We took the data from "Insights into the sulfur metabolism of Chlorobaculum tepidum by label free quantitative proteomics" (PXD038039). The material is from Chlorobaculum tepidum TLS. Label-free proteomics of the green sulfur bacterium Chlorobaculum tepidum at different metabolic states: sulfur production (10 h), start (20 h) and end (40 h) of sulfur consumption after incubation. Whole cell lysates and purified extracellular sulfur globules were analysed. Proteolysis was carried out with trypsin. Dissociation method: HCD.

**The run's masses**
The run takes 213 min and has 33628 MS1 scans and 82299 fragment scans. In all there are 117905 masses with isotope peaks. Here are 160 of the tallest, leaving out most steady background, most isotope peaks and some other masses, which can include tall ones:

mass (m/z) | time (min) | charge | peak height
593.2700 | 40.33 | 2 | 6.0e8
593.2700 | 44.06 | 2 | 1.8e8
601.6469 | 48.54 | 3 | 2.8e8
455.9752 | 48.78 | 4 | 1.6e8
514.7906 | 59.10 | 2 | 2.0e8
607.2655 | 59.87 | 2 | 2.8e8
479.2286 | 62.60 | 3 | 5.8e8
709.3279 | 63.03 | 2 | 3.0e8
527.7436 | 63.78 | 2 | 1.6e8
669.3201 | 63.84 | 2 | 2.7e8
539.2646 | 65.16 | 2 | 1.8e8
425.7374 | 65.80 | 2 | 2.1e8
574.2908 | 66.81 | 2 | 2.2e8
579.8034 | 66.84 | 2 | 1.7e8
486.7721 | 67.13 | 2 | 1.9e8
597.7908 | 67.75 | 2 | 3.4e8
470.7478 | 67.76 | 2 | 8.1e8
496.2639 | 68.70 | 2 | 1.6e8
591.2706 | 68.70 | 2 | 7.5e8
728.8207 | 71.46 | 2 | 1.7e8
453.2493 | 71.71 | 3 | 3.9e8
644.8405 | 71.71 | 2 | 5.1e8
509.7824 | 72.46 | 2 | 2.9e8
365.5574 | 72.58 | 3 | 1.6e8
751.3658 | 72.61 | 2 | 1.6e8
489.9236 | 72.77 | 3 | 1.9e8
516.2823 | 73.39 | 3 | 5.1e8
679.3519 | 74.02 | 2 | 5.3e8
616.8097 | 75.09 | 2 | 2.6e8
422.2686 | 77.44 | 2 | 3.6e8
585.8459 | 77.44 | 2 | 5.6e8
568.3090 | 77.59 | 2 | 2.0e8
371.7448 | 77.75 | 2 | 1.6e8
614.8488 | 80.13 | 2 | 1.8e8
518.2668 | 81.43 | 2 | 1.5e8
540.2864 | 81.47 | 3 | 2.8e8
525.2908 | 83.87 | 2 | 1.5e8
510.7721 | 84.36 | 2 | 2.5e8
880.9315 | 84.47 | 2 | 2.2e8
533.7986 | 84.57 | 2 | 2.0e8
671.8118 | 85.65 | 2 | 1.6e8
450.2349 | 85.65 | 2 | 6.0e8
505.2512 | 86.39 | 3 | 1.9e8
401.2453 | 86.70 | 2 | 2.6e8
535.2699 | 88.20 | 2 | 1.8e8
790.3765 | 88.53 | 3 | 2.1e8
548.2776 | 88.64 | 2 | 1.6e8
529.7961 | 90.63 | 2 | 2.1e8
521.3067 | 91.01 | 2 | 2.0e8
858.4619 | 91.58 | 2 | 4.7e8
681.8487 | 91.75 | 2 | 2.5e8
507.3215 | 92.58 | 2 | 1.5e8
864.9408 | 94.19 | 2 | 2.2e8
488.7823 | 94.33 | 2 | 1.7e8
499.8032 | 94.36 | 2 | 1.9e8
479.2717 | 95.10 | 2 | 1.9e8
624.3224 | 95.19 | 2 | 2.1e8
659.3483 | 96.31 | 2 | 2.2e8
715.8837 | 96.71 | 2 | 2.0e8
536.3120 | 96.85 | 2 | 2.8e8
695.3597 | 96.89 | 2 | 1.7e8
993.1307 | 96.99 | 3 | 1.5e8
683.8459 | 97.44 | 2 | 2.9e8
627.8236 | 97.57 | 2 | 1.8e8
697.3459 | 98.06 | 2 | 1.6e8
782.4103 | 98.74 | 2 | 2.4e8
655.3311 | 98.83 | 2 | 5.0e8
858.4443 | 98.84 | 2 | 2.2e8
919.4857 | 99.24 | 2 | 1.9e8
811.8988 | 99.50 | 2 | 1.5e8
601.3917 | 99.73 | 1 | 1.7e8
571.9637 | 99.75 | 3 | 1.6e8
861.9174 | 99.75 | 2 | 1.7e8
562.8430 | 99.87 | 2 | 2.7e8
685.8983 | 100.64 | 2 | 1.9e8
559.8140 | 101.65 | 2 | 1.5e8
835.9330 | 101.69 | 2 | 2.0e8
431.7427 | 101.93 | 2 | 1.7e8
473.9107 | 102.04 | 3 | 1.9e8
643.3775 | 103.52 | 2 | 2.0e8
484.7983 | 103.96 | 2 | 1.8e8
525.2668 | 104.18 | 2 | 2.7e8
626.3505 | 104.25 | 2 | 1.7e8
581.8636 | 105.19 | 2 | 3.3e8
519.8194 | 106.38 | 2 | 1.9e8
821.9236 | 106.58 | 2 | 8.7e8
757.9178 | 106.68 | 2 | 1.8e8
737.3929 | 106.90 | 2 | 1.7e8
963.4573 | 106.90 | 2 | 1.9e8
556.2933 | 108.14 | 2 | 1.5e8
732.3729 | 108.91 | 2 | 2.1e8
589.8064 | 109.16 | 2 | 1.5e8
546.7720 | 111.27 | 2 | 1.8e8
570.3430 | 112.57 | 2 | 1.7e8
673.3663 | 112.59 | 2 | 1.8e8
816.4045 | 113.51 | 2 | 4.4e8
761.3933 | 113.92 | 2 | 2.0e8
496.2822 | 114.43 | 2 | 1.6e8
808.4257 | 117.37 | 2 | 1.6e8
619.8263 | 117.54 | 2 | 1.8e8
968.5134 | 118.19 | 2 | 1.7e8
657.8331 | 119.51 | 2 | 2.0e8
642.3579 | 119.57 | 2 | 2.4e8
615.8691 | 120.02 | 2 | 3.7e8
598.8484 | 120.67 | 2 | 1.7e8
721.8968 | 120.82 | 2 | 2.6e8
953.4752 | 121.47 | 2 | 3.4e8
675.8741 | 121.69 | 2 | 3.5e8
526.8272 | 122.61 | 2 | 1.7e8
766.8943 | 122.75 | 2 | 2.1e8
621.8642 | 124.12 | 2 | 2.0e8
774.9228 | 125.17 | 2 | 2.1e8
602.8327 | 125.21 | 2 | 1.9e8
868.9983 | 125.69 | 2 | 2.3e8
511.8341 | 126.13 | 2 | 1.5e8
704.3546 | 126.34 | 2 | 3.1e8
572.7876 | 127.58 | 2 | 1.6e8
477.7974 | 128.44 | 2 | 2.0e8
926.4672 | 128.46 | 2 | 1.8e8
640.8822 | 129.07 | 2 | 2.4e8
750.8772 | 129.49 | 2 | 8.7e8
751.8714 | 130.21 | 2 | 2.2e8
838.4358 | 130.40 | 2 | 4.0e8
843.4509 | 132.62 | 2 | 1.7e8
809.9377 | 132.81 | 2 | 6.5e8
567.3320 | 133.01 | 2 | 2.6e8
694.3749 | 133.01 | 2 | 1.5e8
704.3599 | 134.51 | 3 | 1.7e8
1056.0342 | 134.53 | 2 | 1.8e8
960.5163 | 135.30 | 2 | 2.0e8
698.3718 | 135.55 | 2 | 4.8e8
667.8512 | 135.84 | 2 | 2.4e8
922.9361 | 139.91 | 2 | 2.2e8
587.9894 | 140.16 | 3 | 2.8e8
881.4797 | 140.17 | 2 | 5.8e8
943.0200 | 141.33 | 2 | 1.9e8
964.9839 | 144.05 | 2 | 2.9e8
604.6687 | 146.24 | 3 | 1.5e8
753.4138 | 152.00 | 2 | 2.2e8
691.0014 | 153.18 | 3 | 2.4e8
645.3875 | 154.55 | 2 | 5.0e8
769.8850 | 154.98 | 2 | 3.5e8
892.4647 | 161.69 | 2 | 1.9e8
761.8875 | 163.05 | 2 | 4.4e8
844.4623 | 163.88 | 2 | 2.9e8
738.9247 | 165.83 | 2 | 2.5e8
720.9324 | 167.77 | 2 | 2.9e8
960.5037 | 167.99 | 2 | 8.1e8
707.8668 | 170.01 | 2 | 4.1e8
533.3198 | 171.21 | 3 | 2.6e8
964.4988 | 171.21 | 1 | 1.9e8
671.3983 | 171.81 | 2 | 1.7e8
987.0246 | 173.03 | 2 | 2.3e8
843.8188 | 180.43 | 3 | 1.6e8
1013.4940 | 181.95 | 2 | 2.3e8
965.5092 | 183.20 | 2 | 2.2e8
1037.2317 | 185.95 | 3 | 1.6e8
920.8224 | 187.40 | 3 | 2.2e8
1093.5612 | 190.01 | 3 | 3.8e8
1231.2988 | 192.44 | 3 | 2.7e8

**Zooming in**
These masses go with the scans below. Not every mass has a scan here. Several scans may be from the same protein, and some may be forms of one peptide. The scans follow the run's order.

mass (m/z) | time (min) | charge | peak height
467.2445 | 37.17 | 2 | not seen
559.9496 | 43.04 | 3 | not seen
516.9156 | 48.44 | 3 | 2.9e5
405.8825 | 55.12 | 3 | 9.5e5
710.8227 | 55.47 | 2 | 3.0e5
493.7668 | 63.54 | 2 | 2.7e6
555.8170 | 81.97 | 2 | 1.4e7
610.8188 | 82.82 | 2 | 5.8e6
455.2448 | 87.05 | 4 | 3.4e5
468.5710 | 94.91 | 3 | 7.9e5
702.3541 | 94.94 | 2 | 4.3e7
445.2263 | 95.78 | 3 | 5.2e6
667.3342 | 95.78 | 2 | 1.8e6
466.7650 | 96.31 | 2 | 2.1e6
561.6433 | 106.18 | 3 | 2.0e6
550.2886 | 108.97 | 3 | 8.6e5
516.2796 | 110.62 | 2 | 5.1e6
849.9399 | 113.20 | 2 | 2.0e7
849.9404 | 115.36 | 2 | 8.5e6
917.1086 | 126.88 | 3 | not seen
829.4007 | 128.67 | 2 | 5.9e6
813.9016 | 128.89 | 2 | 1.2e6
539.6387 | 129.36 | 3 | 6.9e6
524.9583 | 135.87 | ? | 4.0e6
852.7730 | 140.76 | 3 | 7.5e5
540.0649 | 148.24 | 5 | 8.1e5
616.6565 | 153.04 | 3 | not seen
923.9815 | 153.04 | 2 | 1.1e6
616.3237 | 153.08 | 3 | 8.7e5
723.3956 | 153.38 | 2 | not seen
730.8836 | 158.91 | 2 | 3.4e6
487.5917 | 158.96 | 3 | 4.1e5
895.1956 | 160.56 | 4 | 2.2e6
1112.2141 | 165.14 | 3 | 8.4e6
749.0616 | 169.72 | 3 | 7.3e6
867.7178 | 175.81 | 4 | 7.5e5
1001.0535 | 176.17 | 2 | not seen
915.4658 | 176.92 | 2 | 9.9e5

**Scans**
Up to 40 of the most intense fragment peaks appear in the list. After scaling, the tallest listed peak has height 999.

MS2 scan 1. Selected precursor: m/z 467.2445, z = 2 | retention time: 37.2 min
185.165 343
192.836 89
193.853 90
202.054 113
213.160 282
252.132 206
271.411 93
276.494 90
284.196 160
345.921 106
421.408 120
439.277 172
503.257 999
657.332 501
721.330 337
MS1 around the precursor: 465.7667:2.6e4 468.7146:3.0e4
Ranked matches:
#1 IVAM[+15.9949]PSSGR: high, 90%
Source protein: Ferrous iron transport protein A (feoA-1, Q8KBP2)
Assigned peaks: y5 (503.26), y7-CH4SO (657.33), a2 (185.17), y7 (721.33), b2 (213.16), y5(2+) (252.13), b3 (284.20)

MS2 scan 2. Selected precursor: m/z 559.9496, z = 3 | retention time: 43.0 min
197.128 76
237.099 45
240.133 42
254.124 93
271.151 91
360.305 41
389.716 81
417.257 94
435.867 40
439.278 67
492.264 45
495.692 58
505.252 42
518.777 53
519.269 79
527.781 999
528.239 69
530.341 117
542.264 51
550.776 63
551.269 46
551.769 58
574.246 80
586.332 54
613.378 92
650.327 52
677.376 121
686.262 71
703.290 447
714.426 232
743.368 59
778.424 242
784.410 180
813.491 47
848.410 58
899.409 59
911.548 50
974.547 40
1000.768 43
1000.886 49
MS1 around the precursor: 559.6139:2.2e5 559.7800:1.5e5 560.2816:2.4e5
Ranked matches:
#1 KENSDEPVTM[+15.9949]INRK picked at isotope +1: high, 90%
Source protein: Bacillithiol biosynthesis deacetylase BshB1 (CT1419, H2VFJ3)
Assigned peaks: b6 (703.29), y6 (778.42), y6-CH4SO (714.43), y5 (677.38), y4 (530.34), y3 (417.26), y5-CH4SO (613.38), y6(2+) (389.72), b5 (574.25), b6-NH3 (686.26), b8 (899.41), y7-CH4SO (813.49), b2-H2O (240.13), y8 (974.55)

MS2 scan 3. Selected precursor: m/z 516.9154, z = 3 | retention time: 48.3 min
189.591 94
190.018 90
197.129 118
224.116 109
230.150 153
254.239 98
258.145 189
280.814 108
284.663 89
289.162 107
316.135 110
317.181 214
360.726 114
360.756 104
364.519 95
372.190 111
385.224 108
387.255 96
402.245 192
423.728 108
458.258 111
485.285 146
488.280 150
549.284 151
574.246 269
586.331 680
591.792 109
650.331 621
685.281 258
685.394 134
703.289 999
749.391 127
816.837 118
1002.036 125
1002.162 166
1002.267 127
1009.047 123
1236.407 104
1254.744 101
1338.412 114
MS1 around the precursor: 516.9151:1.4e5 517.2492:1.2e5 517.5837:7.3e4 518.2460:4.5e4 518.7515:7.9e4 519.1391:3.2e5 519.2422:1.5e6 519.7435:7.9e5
Ranked matches:
#1 KENSDEPVTM[+15.9949]INR: very high, 99%
Source protein: Bacillithiol biosynthesis deacetylase BshB1 (CT1419, H2VFJ3)
Assigned peaks: b6 (703.29), y5-CH4SO (586.33), y5 (650.33), b5 (574.25), b6-H2O (685.28), y3 (402.25), b2 (258.15), a2 (230.15), y4 (549.28), y4-CH4SO (485.29), y6-CH4SO (685.39), y6 (749.39), PV internal (197.13), b3 (372.19), y3-NH3 (385.22), y7(2+) (423.73), y2 (289.16)

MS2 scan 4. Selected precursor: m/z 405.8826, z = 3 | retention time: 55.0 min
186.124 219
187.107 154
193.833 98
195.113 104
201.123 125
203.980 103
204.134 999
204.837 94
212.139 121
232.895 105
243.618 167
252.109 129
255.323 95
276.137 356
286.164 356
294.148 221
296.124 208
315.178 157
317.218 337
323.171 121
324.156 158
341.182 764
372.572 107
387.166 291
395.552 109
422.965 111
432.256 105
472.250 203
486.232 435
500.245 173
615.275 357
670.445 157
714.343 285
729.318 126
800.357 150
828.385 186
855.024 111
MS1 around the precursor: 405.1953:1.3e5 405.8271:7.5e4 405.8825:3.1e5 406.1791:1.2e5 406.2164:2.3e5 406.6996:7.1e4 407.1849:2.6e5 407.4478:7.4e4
Ranked matches:
#1 VDRDIDNAIGK: very high, 99%
Source protein: Lipoprotein (CT1723, Q8KBR1)
Assigned peaks: y2 (204.13), b4 (486.23), y3 (317.22), b6 (714.34), y2-H2O (186.12), b7 (828.39), DRDI internal (500.25), b4(2+) (243.62), a2 (187.11)

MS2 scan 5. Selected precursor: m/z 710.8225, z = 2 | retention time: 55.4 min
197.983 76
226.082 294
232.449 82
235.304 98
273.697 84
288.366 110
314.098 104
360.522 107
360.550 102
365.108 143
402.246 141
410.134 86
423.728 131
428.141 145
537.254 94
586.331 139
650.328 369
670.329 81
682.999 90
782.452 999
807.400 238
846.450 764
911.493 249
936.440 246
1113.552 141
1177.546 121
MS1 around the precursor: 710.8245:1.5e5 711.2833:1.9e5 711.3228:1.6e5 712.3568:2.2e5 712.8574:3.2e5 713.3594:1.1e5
Relative to scan 3, this peptide measures about 128.09 Da lighter. Recurring here: scan 3's y3, y5 and y7(2+).
Ranked matches:
#1 ENSDEPVTM[+15.9949]INR: high, 90%
Source protein: Bacillithiol biosynthesis deacetylase BshB1 (CT1419, H2VFJ3)
Assigned peaks: y7-CH4SO (782.45), y7 (846.45), y5 (650.33), b2-H2O (226.08), y8-CH4SO (911.49), b4-H2O (428.14), y10-CH4SO (1113.55), y3 (402.25), y5-CH4SO (586.33), y7(2+) (423.73), y10 (1177.55), b3-NH3 (314.10), y9-NH3(2+) (537.25)

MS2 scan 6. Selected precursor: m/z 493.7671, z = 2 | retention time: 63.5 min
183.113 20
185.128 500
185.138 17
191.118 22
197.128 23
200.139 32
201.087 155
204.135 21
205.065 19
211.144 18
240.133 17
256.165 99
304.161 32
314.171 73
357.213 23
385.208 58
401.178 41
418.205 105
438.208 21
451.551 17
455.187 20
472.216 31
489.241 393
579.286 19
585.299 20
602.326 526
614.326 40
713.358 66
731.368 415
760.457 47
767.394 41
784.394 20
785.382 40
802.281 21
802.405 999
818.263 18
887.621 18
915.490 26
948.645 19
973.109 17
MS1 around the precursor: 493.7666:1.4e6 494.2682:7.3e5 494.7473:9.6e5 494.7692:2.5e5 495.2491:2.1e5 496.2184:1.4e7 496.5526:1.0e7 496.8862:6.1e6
Ranked matches:
#1 ALAEIANER: very high, 99%
Source protein: Trans-sulfuration enzyme family protein (CT0701, Q8KEI8)
Assigned peaks: y7 (802.41), y5 (602.33), b2 (185.13), y6 (731.37), y4 (489.24), AE internal (201.09), y3 (418.21), b3 (256.17), LAE internal (314.17), y6-H2O (713.36), b4 (385.21), y3-NH3 (401.18), y7-NH3 (785.38), y2 (304.16), y4-NH3 (472.22), y8 (915.49), a4 (357.21), y5-NH3 (585.30), y7-H2O (784.39)

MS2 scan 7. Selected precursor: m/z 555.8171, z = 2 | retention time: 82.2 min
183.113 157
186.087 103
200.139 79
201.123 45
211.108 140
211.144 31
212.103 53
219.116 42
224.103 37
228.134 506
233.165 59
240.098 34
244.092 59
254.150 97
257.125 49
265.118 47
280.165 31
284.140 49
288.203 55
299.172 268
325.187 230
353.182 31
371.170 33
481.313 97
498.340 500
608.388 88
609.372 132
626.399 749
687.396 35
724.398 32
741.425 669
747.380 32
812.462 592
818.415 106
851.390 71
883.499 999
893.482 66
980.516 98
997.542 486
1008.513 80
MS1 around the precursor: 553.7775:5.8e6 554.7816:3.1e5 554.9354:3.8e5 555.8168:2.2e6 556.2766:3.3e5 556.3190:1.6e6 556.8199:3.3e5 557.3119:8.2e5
Ranked matches:
#1 INAADQPLLR: very high, 99%
Source protein: Dihydroorotate dehydrogenase, electron transfer subunit (pyrDII, Q8KB48)
Assigned peaks: y8 (883.50), y5 (626.40), y6 (741.43), y7 (812.46), b2 (228.13), y4 (498.34), y9 (997.54), b3 (299.17), b2-NH3 (211.11), y5-NH3 (609.37), NA internal (186.09), y9-NH3 (980.52), y4-NH3 (481.31), a2 (200.14), DQ internal (244.09), y2 (288.20), NAA internal (257.13), y6-NH3 (724.40), PL internal (211.14), b4-NH3 (353.18)

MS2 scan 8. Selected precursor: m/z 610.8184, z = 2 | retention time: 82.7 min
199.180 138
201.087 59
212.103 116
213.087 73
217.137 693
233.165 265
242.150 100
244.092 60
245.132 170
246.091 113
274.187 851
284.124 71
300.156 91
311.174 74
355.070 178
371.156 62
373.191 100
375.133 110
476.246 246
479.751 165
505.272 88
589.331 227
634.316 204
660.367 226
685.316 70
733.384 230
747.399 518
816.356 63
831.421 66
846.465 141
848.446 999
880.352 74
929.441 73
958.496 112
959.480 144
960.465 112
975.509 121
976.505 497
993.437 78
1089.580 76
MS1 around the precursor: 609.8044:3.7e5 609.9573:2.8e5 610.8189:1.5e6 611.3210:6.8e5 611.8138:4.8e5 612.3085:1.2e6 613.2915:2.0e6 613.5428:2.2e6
Ranked matches:
#1 MLQTSAISDVR: very high, 99%
Source protein: Dihydroorotate dehydrogenase, electron transfer subunit (pyrDII, Q8KB48)
Assigned peaks: y8 (848.45), y2 (274.19), a2 (217.14), y7 (747.40), y9 (976.51), y4 (476.25), y5 (589.33), y6 (660.37), b2 (245.13), y9-H2O(2+) (479.75), y9-NH3 (959.48), y9-H2O (958.50), LQ internal (242.15), b3 (373.19), y10 (1089.58), b9-H2O (929.44), y8-NH3 (831.42)

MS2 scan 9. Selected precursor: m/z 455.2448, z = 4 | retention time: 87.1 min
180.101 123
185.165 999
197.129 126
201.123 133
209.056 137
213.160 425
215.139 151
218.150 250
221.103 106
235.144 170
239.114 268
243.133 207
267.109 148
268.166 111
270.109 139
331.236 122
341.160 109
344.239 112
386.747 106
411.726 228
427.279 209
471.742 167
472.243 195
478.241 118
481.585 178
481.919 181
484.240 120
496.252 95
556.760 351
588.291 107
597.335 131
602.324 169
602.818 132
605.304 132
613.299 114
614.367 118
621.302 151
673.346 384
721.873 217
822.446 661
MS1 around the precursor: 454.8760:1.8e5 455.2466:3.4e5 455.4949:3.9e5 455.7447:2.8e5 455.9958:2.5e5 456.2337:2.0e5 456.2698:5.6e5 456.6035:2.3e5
Ranked matches:
#1 VIYPGLESHPQHELAK: very high, 99%
Source protein: Trans-sulfuration enzyme family protein (CT0701, Q8KEI8)
Assigned peaks: a2 (185.17), y7 (822.45), b2 (213.16), y12(2+) (673.35), HE-CO internal (239.11), y2 (218.15), y7(2+) (411.73), y13(2+) (721.87), LE internal (243.13), y8-NH3(2+) M+1 (472.24), y13(3+) M+1 (481.92), y13(3+) (481.59), y8-NH3(2+) (471.74), LE-CO internal (215.14), PGLESH internal (621.30), HE internal (267.11), y2-NH3 (201.12), PQHEL internal (605.30), y5 (597.34), y3 (331.24), PGLES internal (484.24), PGL internal (268.17), y10(2+) (588.29)

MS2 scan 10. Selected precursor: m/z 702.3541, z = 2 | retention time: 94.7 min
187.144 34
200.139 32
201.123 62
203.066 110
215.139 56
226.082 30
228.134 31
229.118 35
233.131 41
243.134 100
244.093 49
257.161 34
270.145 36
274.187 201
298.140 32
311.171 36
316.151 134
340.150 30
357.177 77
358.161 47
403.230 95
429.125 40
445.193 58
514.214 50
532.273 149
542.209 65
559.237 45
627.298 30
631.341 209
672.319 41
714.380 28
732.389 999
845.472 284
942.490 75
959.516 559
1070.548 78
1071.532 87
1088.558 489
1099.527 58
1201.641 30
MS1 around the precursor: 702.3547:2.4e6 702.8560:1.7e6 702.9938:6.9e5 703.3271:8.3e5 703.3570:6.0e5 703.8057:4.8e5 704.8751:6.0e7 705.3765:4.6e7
Ranked matches:
#1 SDIENITVEEVR: very high, 99%
Source protein: Ferrous iron transport protein A (feoA-1, Q8KBP2)
Assigned peaks: y6 (732.39), y8 (959.52), y9 (1088.56), y7 (845.47), y5 (631.34), y2 (274.19), y4 (532.27), b3 (316.15), b2 (203.07), IE internal (243.13), y3 (403.23), y9-NH3 (1071.53), y9-H2O (1070.55), IEN internal (357.18), y8-NH3 (942.49), b5-NH3 (542.21), TV internal (201.12), b4 (445.19), IT internal (215.14), EN internal (244.09), DIE internal (358.16), b5 (559.24), b6 (672.32), DI internal (229.12), IT-CO internal (187.14), y2-NH3 (257.16), b3-H2O (298.14), NI-CO internal (200.14), NI internal (228.13), DIE-H2O internal (340.15), EN-H2O internal (226.08), y10 (1201.64), y6-H2O (714.38)

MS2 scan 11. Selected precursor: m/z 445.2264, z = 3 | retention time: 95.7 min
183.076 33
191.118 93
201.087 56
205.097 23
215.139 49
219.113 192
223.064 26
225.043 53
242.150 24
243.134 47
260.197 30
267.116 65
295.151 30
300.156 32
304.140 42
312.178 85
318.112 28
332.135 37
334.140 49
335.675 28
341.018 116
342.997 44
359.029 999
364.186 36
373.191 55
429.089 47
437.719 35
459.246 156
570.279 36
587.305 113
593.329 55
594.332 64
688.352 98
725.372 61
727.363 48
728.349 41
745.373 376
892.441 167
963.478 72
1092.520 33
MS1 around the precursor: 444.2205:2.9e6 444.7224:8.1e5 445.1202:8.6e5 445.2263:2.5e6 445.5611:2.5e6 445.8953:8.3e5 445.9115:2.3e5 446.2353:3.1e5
Ranked matches:
#1 AGIEAFGTQFHR: very high, 99%
Source protein: Bacillithiol biosynthesis deacetylase BshB1 (CT1419, H2VFJ3)
Assigned peaks: y6 (745.37), y7 (892.44), y3 (459.25), y4 (587.31), y5 (688.35), y2 (312.18), y8 (963.48), y6(2+) (373.19), y6-H2O (727.36), y6-NH3 (728.35), y4-NH3 (570.28), y6-H2O(2+) (364.19), y7-H2O(2+) (437.72), y9 (1092.52), GIE internal (300.16), y2-NH3 (295.15), y5-H2O(2+) (335.68), b3 (242.15)

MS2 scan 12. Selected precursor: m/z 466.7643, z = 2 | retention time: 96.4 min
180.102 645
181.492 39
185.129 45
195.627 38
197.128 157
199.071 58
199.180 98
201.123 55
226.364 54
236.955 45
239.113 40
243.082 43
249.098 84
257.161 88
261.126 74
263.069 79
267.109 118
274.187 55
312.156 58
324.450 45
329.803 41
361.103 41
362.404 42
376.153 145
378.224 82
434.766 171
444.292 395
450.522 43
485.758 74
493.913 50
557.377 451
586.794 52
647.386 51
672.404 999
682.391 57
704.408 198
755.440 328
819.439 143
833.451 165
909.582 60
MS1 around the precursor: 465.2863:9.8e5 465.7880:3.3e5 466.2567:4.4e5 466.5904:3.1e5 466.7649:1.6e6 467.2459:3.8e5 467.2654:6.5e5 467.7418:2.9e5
Ranked matches:
#1 LM[+15.9949]DLGLVR: very high, 99%
Source protein: Ferrous iron transport protein A (feoA-2, Q8KGB1)
Assigned peaks: y6 (672.40), y5 (557.38), y4 (444.29), y7-CH4SO (755.44), precursor-CH4SO(2+) (434.77), b2-CH4SO (197.13), b3 (376.15), y7 (819.44), y2-NH3 (257.16), M[+15.9949]D internal (263.07), b2 (261.13), b3-CH4SO (312.16), y2 (274.19)

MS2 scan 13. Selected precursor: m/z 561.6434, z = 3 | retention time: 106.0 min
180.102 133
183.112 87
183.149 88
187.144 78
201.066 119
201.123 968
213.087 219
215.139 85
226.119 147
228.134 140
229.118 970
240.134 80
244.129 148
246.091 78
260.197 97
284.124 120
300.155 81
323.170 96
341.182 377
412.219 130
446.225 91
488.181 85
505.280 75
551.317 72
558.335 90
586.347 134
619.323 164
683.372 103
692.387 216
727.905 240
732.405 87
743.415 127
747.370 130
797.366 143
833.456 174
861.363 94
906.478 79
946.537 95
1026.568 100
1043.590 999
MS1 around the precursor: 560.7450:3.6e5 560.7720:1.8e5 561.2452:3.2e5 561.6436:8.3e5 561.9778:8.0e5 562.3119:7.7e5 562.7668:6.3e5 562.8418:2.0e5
Ranked matches:
#1 VEAPDKPITINMNIK: very high, 99%
Source protein: Lipoprotein (CT1723, Q8KBR1)
Assigned peaks: y9 (1043.59), b2 (229.12), a2 (201.12), PDK internal (341.18), y13(2+) (727.91), PD internal (213.09), y12(2+) (692.39), y7 (833.46), y5 (619.32), DK internal (244.13), IN internal (228.13), y10(2+) (586.35), APDK internal (412.22), APD internal (284.12), y9-NH3 (1026.57), y2 (260.20), y8 (946.54), y6 (732.41), IT internal (215.14), b3 (300.16), IT-CO internal (187.14), NM internal (246.09), y4 (505.28), PDKPI internal (551.32)

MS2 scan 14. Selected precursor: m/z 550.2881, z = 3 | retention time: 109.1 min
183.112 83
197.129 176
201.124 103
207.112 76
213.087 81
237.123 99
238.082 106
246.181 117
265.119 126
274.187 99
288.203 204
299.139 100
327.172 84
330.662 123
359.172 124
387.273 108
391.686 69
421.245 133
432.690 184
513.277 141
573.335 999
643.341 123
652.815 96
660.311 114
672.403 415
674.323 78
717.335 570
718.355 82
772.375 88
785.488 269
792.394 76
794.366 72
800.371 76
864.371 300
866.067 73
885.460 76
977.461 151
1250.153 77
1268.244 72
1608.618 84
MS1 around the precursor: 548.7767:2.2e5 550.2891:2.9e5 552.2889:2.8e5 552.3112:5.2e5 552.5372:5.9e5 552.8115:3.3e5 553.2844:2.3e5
Ranked matches:
#1 RLNEM[+15.9949]GM[+15.9949]LVGEIVR: very high, 99%
Source protein: Ferrous iron transport protein A (feoA-1, Q8KBP2)
Assigned peaks: y5 (573.34), b6 (717.34), y6 (672.40), b7 (864.37), y7 (785.49), b7(2+) (432.69), b8 (977.46), b4 (513.28), b6(2+) (359.17), b5(2+) (330.66), b5 (660.31), y3 (387.27), y2 (274.19), b7-CH4SO (800.37)

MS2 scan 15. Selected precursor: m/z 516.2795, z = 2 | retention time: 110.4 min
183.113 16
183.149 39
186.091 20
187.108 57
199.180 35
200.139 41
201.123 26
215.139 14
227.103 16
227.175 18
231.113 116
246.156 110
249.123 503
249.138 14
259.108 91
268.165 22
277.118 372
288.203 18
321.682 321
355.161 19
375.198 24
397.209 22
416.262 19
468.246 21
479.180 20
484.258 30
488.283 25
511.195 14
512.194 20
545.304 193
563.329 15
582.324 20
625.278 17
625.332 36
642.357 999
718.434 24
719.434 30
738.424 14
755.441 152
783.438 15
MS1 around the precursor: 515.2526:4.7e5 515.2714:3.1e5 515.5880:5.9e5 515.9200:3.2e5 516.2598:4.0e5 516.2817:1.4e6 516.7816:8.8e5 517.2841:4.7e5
Ranked matches:
#1 EFLPGLEAR: high, 95%
Source protein: Bacillithiol biosynthesis deacetylase BshB1 (CT1419, H2VFJ3)
Assigned peaks: y6 (642.36), a2 (249.12), b2 (277.12), y6(2+) (321.68), y5 (545.30), y7 (755.44), y2 (246.16), b2-H2O (259.11), y6-NH3 (625.33), y4 (488.28), y3 (375.20), PGLE internal (397.21), LPG internal (268.17), PGLEA internal (468.25)

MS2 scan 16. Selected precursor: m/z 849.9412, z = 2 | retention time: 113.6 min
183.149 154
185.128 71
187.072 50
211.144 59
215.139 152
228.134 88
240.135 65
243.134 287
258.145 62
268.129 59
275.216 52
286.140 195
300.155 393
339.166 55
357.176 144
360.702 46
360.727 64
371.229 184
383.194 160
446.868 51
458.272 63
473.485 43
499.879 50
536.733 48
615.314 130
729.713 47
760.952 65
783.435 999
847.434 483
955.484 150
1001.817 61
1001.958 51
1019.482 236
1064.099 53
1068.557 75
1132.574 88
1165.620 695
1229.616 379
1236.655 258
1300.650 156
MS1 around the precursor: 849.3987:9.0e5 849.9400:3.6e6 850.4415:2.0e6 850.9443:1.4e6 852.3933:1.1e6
Ranked matches:
#1 IEGVAPLGDPVEM[+15.9949]TVR: high, 90%
Source protein: Ferrous iron transport protein A (feoA-1, Q8KBP2)
Assigned peaks: y7-CH4SO (783.44), y11-CH4SO (1165.62), y7 (847.43), b3 (300.16), y11 (1229.62), b2 (243.13), y12-CH4SO (1236.66), y9 (1019.48), EGV internal (286.14), PLGD internal (383.19), y12 (1300.65), a2 (215.14), y9-CH4SO (955.48), EGVA internal (357.18), y11(2+) (615.31), y10 (1132.57), GVA internal (228.13), y4-CH4SO (458.27), EGV-H2O internal (268.13)

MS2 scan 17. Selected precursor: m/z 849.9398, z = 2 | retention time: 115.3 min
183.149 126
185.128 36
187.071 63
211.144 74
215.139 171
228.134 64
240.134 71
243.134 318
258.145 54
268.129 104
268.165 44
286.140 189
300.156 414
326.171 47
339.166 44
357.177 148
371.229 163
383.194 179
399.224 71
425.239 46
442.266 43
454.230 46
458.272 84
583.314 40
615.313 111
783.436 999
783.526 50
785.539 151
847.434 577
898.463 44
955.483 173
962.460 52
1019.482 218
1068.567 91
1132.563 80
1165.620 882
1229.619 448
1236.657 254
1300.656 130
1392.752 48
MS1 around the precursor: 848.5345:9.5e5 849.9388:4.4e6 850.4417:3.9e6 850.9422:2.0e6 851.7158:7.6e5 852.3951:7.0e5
The same precursor as scan 16, but 2 min later. Shared peaks include that scan's b2, b3, y7, y9, y10, y11, y11(2+) and y12.
Ranked matches:
#1 IEGVAPLGDPVEM[+15.9949]TVR: very high, 99%
Source protein: Ferrous iron transport protein A (feoA-1, Q8KBP2)
Assigned peaks: y7-CH4SO (783.44), y11-CH4SO (1165.62), y7 (847.43), y11 (1229.62), b3 (300.16), b2 (243.13), y12-CH4SO (1236.66), y9 (1019.48), EGV internal (286.14), PLGD internal (383.19), y9-CH4SO (955.48), a2 (215.14), a4 (371.23), EGVA internal (357.18), y12 (1300.66), y11(2+) (615.31), EGV-H2O internal (268.13), y10-CH4SO (1068.57), y4-CH4SO (458.27), y10 (1132.56), b4 (399.22), GVA internal (228.13), y8 (962.46), y14-CH4SO (1392.75), PVE internal (326.17), VAP internal (268.17), y8-CH4SO (898.46), y11-CH4SO(2+) (583.31)

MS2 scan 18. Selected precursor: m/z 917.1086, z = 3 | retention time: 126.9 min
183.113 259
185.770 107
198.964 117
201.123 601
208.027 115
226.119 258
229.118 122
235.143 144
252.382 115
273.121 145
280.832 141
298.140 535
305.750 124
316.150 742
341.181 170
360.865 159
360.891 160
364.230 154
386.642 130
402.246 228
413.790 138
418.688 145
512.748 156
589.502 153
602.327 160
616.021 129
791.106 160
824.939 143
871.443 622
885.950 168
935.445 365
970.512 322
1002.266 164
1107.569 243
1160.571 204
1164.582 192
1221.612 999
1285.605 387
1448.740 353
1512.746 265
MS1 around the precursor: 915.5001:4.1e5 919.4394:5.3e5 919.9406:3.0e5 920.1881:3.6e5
Ranked matches: not identified
Part of the spectrum fits: VTDIDGNTYGTVNIGGHVWM[+15.9949]AENLR (3+, m/z 916.77): b2 (201.12), b3 (316.15), y3 (402.25), y5 (602.33), y7 (935.45), y11 (1285.61), y13 (1512.75)

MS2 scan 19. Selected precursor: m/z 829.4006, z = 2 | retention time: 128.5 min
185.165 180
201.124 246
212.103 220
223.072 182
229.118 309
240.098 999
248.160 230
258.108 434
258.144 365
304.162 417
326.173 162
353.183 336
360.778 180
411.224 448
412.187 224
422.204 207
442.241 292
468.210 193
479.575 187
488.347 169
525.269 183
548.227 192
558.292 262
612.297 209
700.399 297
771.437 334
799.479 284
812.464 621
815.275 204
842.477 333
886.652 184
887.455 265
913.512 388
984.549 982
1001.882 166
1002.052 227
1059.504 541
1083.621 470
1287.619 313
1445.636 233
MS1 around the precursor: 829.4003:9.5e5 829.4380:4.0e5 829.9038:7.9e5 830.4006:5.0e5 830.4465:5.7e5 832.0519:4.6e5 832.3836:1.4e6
Ranked matches:
#1 EQLDLGDSELFYTK: very high, 99%
Source protein: Bacillithiol biosynthesis deacetylase BshB1 (CT1419, H2VFJ3)
Assigned peaks: b2-H2O (240.10), y9 (1059.50), y3 (411.22), b2 (258.11), b3-H2O (353.18), y11 (1287.62), y7 (887.46), y4 (558.29), y2 (248.16), FYT internal (412.19), b4-H2O (468.21), LFYT internal (525.27)

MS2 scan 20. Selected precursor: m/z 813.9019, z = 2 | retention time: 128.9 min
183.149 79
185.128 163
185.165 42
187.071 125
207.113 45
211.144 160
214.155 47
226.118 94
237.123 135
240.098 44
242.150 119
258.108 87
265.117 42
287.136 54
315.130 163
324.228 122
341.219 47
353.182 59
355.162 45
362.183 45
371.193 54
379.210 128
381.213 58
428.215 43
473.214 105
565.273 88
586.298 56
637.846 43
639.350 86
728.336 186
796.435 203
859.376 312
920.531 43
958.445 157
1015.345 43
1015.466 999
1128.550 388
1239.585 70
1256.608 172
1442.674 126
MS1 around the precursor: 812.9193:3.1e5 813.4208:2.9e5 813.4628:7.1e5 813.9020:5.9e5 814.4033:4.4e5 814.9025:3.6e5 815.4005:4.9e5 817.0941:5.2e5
Ranked matches:
#1 ALGEQIGVMYGEGFR: very high, 99%
Source protein: Bacillithiol biosynthesis deacetylase BshB1 (CT1419, H2VFJ3)
Assigned peaks: y9 (1015.47), y10 (1128.55), y7 (859.38), y6 (728.34), y11 (1256.61), b2 (185.13), GEQ internal (315.13), y8 (958.45), y3 (379.21), y13 (1442.67), GE internal (187.07), b3 (242.15), y5 (565.27), EQ internal (258.11), y11-NH3 (1239.59), b4-H2O (353.18), b4 (371.19), a3 (214.16), y3-NH3 (362.18), EQ-H2O internal (240.10), LGEQ internal (428.22)

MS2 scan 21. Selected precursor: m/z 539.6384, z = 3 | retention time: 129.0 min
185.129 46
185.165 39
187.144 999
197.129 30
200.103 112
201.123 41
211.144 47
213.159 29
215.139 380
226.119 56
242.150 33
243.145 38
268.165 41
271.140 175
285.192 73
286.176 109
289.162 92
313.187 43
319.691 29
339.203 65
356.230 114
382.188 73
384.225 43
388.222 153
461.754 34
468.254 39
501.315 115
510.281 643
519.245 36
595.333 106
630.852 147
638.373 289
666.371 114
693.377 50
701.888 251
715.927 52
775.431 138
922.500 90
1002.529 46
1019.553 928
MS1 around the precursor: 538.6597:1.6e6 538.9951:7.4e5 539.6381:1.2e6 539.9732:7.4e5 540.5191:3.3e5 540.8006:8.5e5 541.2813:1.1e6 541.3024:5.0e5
Ranked matches:
#1 TLAAAGIPFHHLVGGR: very high, 99%
Source protein: Dihydroorotate dehydrogenase, electron transfer subunit (pyrDII, Q8KB48)
Assigned peaks: a2 (187.14), y9 (1019.55), y9(2+) (510.28), b2 (215.14), y6 (638.37), y14(2+) (701.89), AAAG internal (271.14), y7(2+) (388.22), y12(2+) (630.85), y7 (775.43), y5 (501.32), y13(2+) (666.37), AAG internal (200.10), b3 (286.18), y11(2+) (595.33), y3 (289.16), y8 (922.50), PFH internal (382.19), b4-H2O (339.20), IP internal (211.14), LA internal (185.13), y9-NH3 (1002.53), AAGI internal (313.19), b3-H2O (268.17), LV-CO internal (185.17), PFHH internal (519.25), y8(2+) (461.75), AGI internal (242.15), b2-H2O (197.13), LV internal (213.16), y6(2+) (319.69)

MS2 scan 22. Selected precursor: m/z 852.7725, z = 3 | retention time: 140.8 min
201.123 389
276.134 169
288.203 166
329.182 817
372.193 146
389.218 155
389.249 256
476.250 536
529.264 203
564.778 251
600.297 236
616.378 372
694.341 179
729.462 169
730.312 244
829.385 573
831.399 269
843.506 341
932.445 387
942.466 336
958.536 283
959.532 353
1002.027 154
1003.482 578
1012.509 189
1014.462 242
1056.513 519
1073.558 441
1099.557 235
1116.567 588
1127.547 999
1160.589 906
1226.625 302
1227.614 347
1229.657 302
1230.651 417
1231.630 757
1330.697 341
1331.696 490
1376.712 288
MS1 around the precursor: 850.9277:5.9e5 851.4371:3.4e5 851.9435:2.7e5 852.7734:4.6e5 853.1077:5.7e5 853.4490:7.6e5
Ranked matches:
#1 YLGGHSDVIGGAVVASDDNLNLTIR: very high, 99%
Source protein: Trans-sulfuration enzyme family protein (CT0701, Q8KEI8)
Assigned peaks: b12 (1127.55), y10 (1160.59), NLT internal (329.18), y11 (1231.63), b8 (829.39), b11 (1056.51), y12 M+1 (1331.70), y9 (1073.56), y5 (616.38), y12 (1330.70), y7 (843.51), b9 (942.47), b13 (1226.63), y8 (958.54), y3 (389.25), b7 (730.31), a12 (1099.56), y6 (729.46), y2 (288.20)

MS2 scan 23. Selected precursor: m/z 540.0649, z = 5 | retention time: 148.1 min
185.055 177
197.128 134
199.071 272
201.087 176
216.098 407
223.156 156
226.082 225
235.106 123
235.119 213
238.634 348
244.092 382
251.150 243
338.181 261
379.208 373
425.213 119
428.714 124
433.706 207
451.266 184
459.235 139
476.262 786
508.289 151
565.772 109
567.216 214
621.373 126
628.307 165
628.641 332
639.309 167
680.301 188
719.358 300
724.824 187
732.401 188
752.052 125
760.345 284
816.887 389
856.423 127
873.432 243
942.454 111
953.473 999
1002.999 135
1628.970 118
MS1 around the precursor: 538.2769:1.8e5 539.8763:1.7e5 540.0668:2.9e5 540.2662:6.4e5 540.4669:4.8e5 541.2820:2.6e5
Ranked matches:
#1 NEAEGITVHILAGDEGHPHGWPGFR: high, 90%
Source protein: Ferrous iron transport protein A (feoA-2, Q8KGB1)
Assigned peaks: y8 (953.47), y4 (476.26), a2 (216.10), y15(2+) (816.89), b2 (244.09), y3 (379.21), y4(2+) (238.63), y17(3+) M+1 (628.64), y6 (719.36), y14(2+) (760.35), TVH internal (338.18), HI internal (251.15), y16(2+) (873.43), b2-H2O (226.08), HP internal (235.12), y13(2+) (724.82), ITVH internal (451.27), EA internal (201.09), y17(3+) (628.31), HI-CO internal (223.16), y4-NH3 (459.24), y7 (856.42), y7(2+) (428.71), y10-NH3(2+) (565.77)

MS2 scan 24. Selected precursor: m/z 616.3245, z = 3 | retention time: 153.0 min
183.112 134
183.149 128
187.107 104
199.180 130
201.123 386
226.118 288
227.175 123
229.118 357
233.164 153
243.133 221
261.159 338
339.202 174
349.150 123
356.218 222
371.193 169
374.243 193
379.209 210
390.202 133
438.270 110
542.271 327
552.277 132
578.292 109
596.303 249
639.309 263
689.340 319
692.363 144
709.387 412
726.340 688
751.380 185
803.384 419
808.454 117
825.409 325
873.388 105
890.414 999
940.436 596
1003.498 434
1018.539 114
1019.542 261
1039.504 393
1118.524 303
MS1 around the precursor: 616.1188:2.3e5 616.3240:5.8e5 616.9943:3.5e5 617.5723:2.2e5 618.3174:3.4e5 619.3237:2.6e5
Ranked matches:
#1 QLEPQIVVDVSSTFER: very high, 99%
Source protein: Bacillithiol biosynthesis deacetylase BshB1 (CT1419, H2VFJ3)
Assigned peaks: y6 (726.34), y8 (940.44), b6 (709.39), y9 (1039.50), y7 (825.41), y3(2+) (226.12), y5 (639.31), b5 (596.30), PQI internal (339.20), b3 (371.19), b6-NH3 (692.36), y4 (552.28), b7 (808.45), PQIV internal (438.27), b5-H2O (578.29)

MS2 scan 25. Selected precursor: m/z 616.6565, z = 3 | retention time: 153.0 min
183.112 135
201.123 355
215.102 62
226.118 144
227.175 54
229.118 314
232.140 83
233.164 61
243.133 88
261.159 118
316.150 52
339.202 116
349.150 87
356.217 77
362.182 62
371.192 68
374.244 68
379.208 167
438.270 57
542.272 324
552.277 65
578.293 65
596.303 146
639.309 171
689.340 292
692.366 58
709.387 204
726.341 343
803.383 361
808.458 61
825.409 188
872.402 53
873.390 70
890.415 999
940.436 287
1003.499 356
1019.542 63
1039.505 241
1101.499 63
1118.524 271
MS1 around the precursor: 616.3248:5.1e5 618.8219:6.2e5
Ranked matches:
#1 QLEPQIVVDVSSTFER picked at isotope +1: very high, 99%
Source protein: Bacillithiol biosynthesis deacetylase BshB1 (CT1419, H2VFJ3)
Assigned peaks: y6 (726.34), y8 (940.44), y9 (1039.51), b6 (709.39), y7 (825.41), y5 (639.31), b5 (596.30), y3(2+) (226.12), PQI internal (339.20), b3 (371.19), b5-H2O (578.29), y4 (552.28), b7 (808.46), b6-NH3 (692.37), PQIV internal (438.27)

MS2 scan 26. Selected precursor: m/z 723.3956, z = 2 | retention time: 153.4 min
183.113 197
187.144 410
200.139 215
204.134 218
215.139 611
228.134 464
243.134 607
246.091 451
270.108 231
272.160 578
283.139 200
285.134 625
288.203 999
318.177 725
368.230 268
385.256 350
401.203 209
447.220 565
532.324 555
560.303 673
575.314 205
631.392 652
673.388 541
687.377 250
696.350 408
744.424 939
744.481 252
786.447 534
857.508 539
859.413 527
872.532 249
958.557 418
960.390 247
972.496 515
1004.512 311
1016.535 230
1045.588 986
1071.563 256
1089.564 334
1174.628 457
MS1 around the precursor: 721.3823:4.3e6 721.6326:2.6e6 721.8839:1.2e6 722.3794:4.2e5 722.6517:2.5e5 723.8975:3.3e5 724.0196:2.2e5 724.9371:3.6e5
Ranked matches:
#1 SALESTLALLENGK: very high, 99%
Source protein: Trans-sulfuration enzyme family protein (CT0701, Q8KEI8)
Assigned peaks: y10 (1045.59), y7 (744.42), y3 (318.18), y5 (560.30), b3 (272.16), y4 (447.22), y6 (673.39), y8 (857.51), y11 (1174.63), y9 (958.56), y2 (204.13), b4 (401.20)

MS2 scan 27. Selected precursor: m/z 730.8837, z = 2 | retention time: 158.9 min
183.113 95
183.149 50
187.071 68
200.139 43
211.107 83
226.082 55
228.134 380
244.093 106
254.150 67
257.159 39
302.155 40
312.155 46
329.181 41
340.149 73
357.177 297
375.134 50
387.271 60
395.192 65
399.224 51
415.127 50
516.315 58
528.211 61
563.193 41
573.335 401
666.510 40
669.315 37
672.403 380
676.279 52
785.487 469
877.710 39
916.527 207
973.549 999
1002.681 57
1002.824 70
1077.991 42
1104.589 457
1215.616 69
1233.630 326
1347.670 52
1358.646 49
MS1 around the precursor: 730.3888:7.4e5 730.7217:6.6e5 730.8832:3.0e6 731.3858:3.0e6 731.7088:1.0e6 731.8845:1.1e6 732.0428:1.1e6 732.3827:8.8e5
Relative to scan 14, the neutral mass is about 188.09 Da lighter. Recurring here: that scan's y3, y5, y6 and y7. Moved by the same mass: scan 14's b7 to 676.28 (b6 here).
Ranked matches:
#1 LNEMGMLVGEIVR: very high, 99%
Source protein: Ferrous iron transport protein A (feoA-1, Q8KBP2)
Assigned peaks: y9 (973.55), y7 (785.49), y10 (1104.59), y5 (573.34), y6 (672.40), b2 (228.13), y11 (1233.63), b3 (357.18), y8 (916.53), NE internal (244.09), b2-NH3 (211.11), b3-NH3 (340.15), y11-H2O (1215.62), GE internal (187.07), b5-NH3 (528.21), y3 (387.27), y4 (516.32), NE-H2O internal (226.08), y12 (1347.67), b6 (676.28), LVGE internal (399.22), NEM internal (375.13), a2 (200.14), a3 (329.18), GML internal (302.16), y2-NH3 (257.16)

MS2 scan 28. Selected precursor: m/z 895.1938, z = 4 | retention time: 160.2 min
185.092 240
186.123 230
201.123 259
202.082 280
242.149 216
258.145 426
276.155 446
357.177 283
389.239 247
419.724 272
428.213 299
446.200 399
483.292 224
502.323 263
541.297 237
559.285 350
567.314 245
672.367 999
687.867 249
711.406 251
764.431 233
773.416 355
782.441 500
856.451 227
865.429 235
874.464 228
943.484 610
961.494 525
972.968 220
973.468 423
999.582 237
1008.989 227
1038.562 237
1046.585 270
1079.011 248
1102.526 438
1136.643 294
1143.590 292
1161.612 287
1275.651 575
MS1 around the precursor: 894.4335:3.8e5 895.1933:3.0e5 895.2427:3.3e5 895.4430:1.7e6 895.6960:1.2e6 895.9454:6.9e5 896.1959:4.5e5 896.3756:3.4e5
Ranked matches:
#1 SRSDLLTTSLSNVSTATDDGSEGFHGNVVQLLEK: high, 90%
Source protein: Dihydroorotate dehydrogenase, electron transfer subunit (pyrDII, Q8KB48)
Assigned peaks: b6 (672.37), b9-H2O (943.48), b12 (1275.65), b9 (961.49), y2 (276.16), y21(2+) (1102.53), y2-H2O (258.15), y18(2+) M+1 (973.47), b4 (446.20), b7 (773.42), b5 (559.29), y10 (1136.64), b11-H2O (1143.59), b11 (1161.61), SN internal (202.08), y4 (502.32), SL internal (201.12), b13(2+) (687.87), y3 (389.24), y9 (999.58), b8 (874.46), b8-H2O (856.45), y18(2+) (972.97), QL internal (242.15)

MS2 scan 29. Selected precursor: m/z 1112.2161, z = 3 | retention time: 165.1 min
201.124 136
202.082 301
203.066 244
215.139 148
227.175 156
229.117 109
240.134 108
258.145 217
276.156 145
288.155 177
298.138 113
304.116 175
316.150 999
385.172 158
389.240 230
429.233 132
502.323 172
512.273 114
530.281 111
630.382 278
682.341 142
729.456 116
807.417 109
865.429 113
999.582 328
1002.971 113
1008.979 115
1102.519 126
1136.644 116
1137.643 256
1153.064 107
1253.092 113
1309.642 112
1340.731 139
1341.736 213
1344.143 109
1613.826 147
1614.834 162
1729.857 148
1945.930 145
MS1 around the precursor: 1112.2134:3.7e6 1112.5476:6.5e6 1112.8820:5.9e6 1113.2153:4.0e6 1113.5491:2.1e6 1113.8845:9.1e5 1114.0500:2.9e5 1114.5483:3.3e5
Compared with scan 28, the neutral mass is about 243.12 Da lighter. Recurring here: scan 28's y2, y3, y4, y9, y10 and y21(2+).
Ranked matches:
#1 SDLLTTSLSNVSTATDDGSEGFHGNVVQLLEK: high, 90%
Source protein: Dihydroorotate dehydrogenase, electron transfer subunit (pyrDII, Q8KB48)
Assigned peaks: b3 (316.15), y9 (999.58), SN internal (202.08), y5 (630.38), b2 (203.07), y3 (389.24), y2-H2O (258.15), y12 M+1 (1341.74), a3 (288.16), y4 (502.32), y15 M+1 (1614.83), LL internal (227.18), LT internal (215.14), y15 (1613.83), y2 (276.16), y12 (1340.73), SL internal (201.12), b4 (429.23), y21(2+) (1102.52), y6 (729.46), y10 (1136.64), b5-H2O (512.27), b3-H2O (298.14), b5 (530.28), DL internal (229.12), y15(2+) (807.42)

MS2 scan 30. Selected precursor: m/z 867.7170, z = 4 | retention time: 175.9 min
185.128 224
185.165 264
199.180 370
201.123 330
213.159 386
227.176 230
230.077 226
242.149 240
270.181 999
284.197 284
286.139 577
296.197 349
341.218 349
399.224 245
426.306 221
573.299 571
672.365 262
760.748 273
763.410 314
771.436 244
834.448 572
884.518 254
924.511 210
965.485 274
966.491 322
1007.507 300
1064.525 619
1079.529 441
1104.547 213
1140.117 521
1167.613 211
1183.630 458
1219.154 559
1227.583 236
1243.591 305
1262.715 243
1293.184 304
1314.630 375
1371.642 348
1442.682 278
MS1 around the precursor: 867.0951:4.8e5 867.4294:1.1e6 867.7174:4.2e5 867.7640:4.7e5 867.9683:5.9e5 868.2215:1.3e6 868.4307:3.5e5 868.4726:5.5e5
Ranked matches:
#1 GIVLAVDNTFASPYFQRPLDLGAHIVVHSTTK picked at isotope +1: high, 85%
#2 GIVLAVDN[+0.9840]TFASPYFQRPLDLGAHIVVHSTTK: very low, 5%
Source protein: Trans-sulfuration enzyme family protein (CT0701, Q8KEI8)
Assigned peaks, assuming the first: b3 (270.18), AVD internal (286.14), y5 (573.30), y22(2+) (1219.15), y20(2+) (1140.12), y21(2+) (1183.63), VLA internal (284.20), y6 (672.37), y8 (884.52), LAVD internal (399.22), y7 (771.44), y12 (1262.72), LGA internal (242.15)

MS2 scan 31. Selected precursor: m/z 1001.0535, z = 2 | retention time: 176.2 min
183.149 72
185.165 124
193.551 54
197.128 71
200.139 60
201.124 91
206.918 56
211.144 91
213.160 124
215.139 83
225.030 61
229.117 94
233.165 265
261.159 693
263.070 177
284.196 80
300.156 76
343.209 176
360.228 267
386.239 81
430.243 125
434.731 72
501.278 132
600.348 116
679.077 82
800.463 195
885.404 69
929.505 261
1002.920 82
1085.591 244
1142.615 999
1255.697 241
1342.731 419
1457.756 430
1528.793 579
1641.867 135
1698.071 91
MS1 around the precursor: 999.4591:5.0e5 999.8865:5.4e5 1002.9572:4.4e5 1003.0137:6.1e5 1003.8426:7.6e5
Ranked matches:
#1 LFVIADSLGGVESLVASPAR: very high, 99%
Source protein: Trans-sulfuration enzyme family protein (CT0701, Q8KEI8)
Assigned peaks: y12 (1142.62), b2 (261.16), y16 (1528.79), y15 (1457.76), y14 (1342.73), b3 (360.23), a2 (233.17), y9 (929.51), y11 (1085.59), y13 (1255.70), y8 (800.46), y3 (343.21), y17 (1641.87), y5 (501.28), y4 (430.24), VI internal (213.16), VI-CO internal (185.17), y6 (600.35), VE internal (229.12), SL internal (201.12), VIA internal (284.20), IAD internal (300.16)

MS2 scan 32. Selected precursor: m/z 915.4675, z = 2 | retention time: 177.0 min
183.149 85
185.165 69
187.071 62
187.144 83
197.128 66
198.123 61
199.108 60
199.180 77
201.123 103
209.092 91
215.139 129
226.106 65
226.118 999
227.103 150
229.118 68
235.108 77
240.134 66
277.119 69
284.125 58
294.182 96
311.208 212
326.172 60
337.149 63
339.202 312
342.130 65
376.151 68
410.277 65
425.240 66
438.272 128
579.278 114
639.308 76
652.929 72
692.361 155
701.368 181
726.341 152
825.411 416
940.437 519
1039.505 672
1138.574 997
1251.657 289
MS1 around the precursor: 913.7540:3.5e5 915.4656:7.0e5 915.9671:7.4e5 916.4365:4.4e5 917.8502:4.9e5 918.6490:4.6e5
Against scan 24, the neutral mass is about 17.03 Da lighter. Shared peaks include scan 24's y5, y6, y7, y8 and y9. Moved by the same mass: that scan's b5 to 579.28, b6 to 692.36.
Ranked matches:
#1 [-17.0265]-QLEPQIVVDVSSTFER: high, 90%
Source protein: Bacillithiol biosynthesis deacetylase BshB1 (CT1419, H2VFJ3)
Assigned peaks: PQ internal (226.12), y10 (1138.57), y9 (1039.51), y8 (940.44), y7 (825.41), PQI internal (339.20), y11 (1251.66), b6 (692.36), y6 (726.34), EP internal (227.10), PQIV internal (438.27), b5 (579.28), EP-H2O internal (209.09), y5 (639.31), FE internal (277.12), a2 (197.13), PQ-CO internal (198.12), a3 (326.17), EP-CO internal (199.11)

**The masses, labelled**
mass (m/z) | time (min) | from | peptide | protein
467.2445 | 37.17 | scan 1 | IVAM[+15.9949]PSSGR | feoA-1
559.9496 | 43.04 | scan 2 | KENSDEPVTM[+15.9949]INRK picked at isotope +1 | Bacillithiol biosynthesis deacetylase BshB1 (H2VFJ3)
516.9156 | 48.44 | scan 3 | KENSDEPVTM[+15.9949]INR | Bacillithiol biosynthesis deacetylase BshB1 (H2VFJ3)
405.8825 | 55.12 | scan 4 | VDRDIDNAIGK | Lipoprotein (Q8KBR1)
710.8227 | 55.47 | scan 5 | ENSDEPVTM[+15.9949]INR | Bacillithiol biosynthesis deacetylase BshB1 (H2VFJ3)
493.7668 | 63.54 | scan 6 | ALAEIANER | Trans-sulfuration enzyme family protein (Q8KEI8)
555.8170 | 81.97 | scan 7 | INAADQPLLR | pyrDII
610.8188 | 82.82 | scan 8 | MLQTSAISDVR | pyrDII
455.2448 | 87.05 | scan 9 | VIYPGLESHPQHELAK | Trans-sulfuration enzyme family protein (Q8KEI8)
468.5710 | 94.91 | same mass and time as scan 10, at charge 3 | SDIENITVEEVR | feoA-1
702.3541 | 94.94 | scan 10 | SDIENITVEEVR | feoA-1
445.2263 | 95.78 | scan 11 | AGIEAFGTQFHR | Bacillithiol biosynthesis deacetylase BshB1 (H2VFJ3)
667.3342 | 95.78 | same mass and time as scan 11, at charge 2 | AGIEAFGTQFHR | Bacillithiol biosynthesis deacetylase BshB1 (H2VFJ3)
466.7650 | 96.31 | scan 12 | LM[+15.9949]DLGLVR | feoA-2
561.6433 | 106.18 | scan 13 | VEAPDKPITINMNIK | Lipoprotein (Q8KBR1)
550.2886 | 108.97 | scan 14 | RLNEM[+15.9949]GM[+15.9949]LVGEIVR | feoA-1
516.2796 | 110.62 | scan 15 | EFLPGLEAR | Bacillithiol biosynthesis deacetylase BshB1 (H2VFJ3)
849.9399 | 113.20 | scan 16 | IEGVAPLGDPVEM[+15.9949]TVR | feoA-1
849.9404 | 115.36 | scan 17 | IEGVAPLGDPVEM[+15.9949]TVR | feoA-1
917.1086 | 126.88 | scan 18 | unlabelled | -
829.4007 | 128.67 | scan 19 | EQLDLGDSELFYTK | Bacillithiol biosynthesis deacetylase BshB1 (H2VFJ3)
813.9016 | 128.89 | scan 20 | ALGEQIGVMYGEGFR | Bacillithiol biosynthesis deacetylase BshB1 (H2VFJ3)
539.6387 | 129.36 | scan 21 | TLAAAGIPFHHLVGGR | pyrDII
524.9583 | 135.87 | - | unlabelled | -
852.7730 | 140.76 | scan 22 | YLGGHSDVIGGAVVASDDNLNLTIR | Trans-sulfuration enzyme family protein (Q8KEI8)
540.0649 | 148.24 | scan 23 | NEAEGITVHILAGDEGHPHGWPGFR | feoA-2
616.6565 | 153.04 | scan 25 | QLEPQIVVDVSSTFER picked at isotope +1 | Bacillithiol biosynthesis deacetylase BshB1 (H2VFJ3)
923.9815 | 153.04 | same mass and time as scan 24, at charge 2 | QLEPQIVVDVSSTFER | Bacillithiol biosynthesis deacetylase BshB1 (H2VFJ3)
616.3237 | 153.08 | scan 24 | QLEPQIVVDVSSTFER | Bacillithiol biosynthesis deacetylase BshB1 (H2VFJ3)
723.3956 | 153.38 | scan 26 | SALESTLALLENGK | Trans-sulfuration enzyme family protein (Q8KEI8)
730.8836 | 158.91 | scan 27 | LNEMGMLVGEIVR | feoA-1
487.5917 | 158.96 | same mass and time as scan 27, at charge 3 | LNEMGMLVGEIVR | feoA-1
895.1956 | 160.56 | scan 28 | SRSDLLTTSLSNVSTATDDGSEGFHGNVVQLLEK | pyrDII
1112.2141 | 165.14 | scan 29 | SDLLTTSLSNVSTATDDGSEGFHGNVVQLLEK | pyrDII
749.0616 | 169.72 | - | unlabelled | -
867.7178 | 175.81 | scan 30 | GIVLAVDNTFASPYFQRPLDLGAHIVVHSTTK picked at isotope +1 | Trans-sulfuration enzyme family protein (Q8KEI8)
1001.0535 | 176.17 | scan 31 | LFVIADSLGGVESLVASPAR | Trans-sulfuration enzyme family protein (Q8KEI8)
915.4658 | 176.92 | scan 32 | [-17.0265]-QLEPQIVVDVSSTFER | Bacillithiol biosynthesis deacetylase BshB1 (H2VFJ3)

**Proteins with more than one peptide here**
- Scans 1, 10, 14, 16, 17 and 27: 5 peptides of Ferrous iron transport protein A (feoA-1, Q8KBP2). These scans cover residues 14-22, 26-55 and 64-75 of its 75 residues.
- Scans 2, 3, 5, 11, 15, 19, 20, 24, 25 and 32: 8 peptides of Bacillithiol biosynthesis deacetylase BshB1 (CT1419, H2VFJ3). These scans cover residues 76-89, 163-178, 181-215 and 218-232 of its 250 residues.
- Scans 4 and 13: 2 peptides of Lipoprotein (CT1723, Q8KBR1). These scans cover residues 63-77 and 86-96 of its 101 residues.
- Scans 6, 9, 22, 26, 30 and 31: 6 peptides of Trans-sulfuration enzyme family protein (CT0701, Q8KEI8). These scans cover residues 53-66, 155-220, 272-287 and 317-336 of its 380 residues.
- Scans 7, 8, 21, 28 and 29: 5 peptides of Dihydroorotate dehydrogenase, electron transfer subunit (pyrDII, Q8KB48). These scans cover residues 1-11, 48-57 and 131-180 of its 264 residues.
- Scans 12 and 23: 2 peptides of Ferrous iron transport protein A (feoA-2, Q8KGB1). These scans cover residues 27-34 and 64-88 of its 97 residues.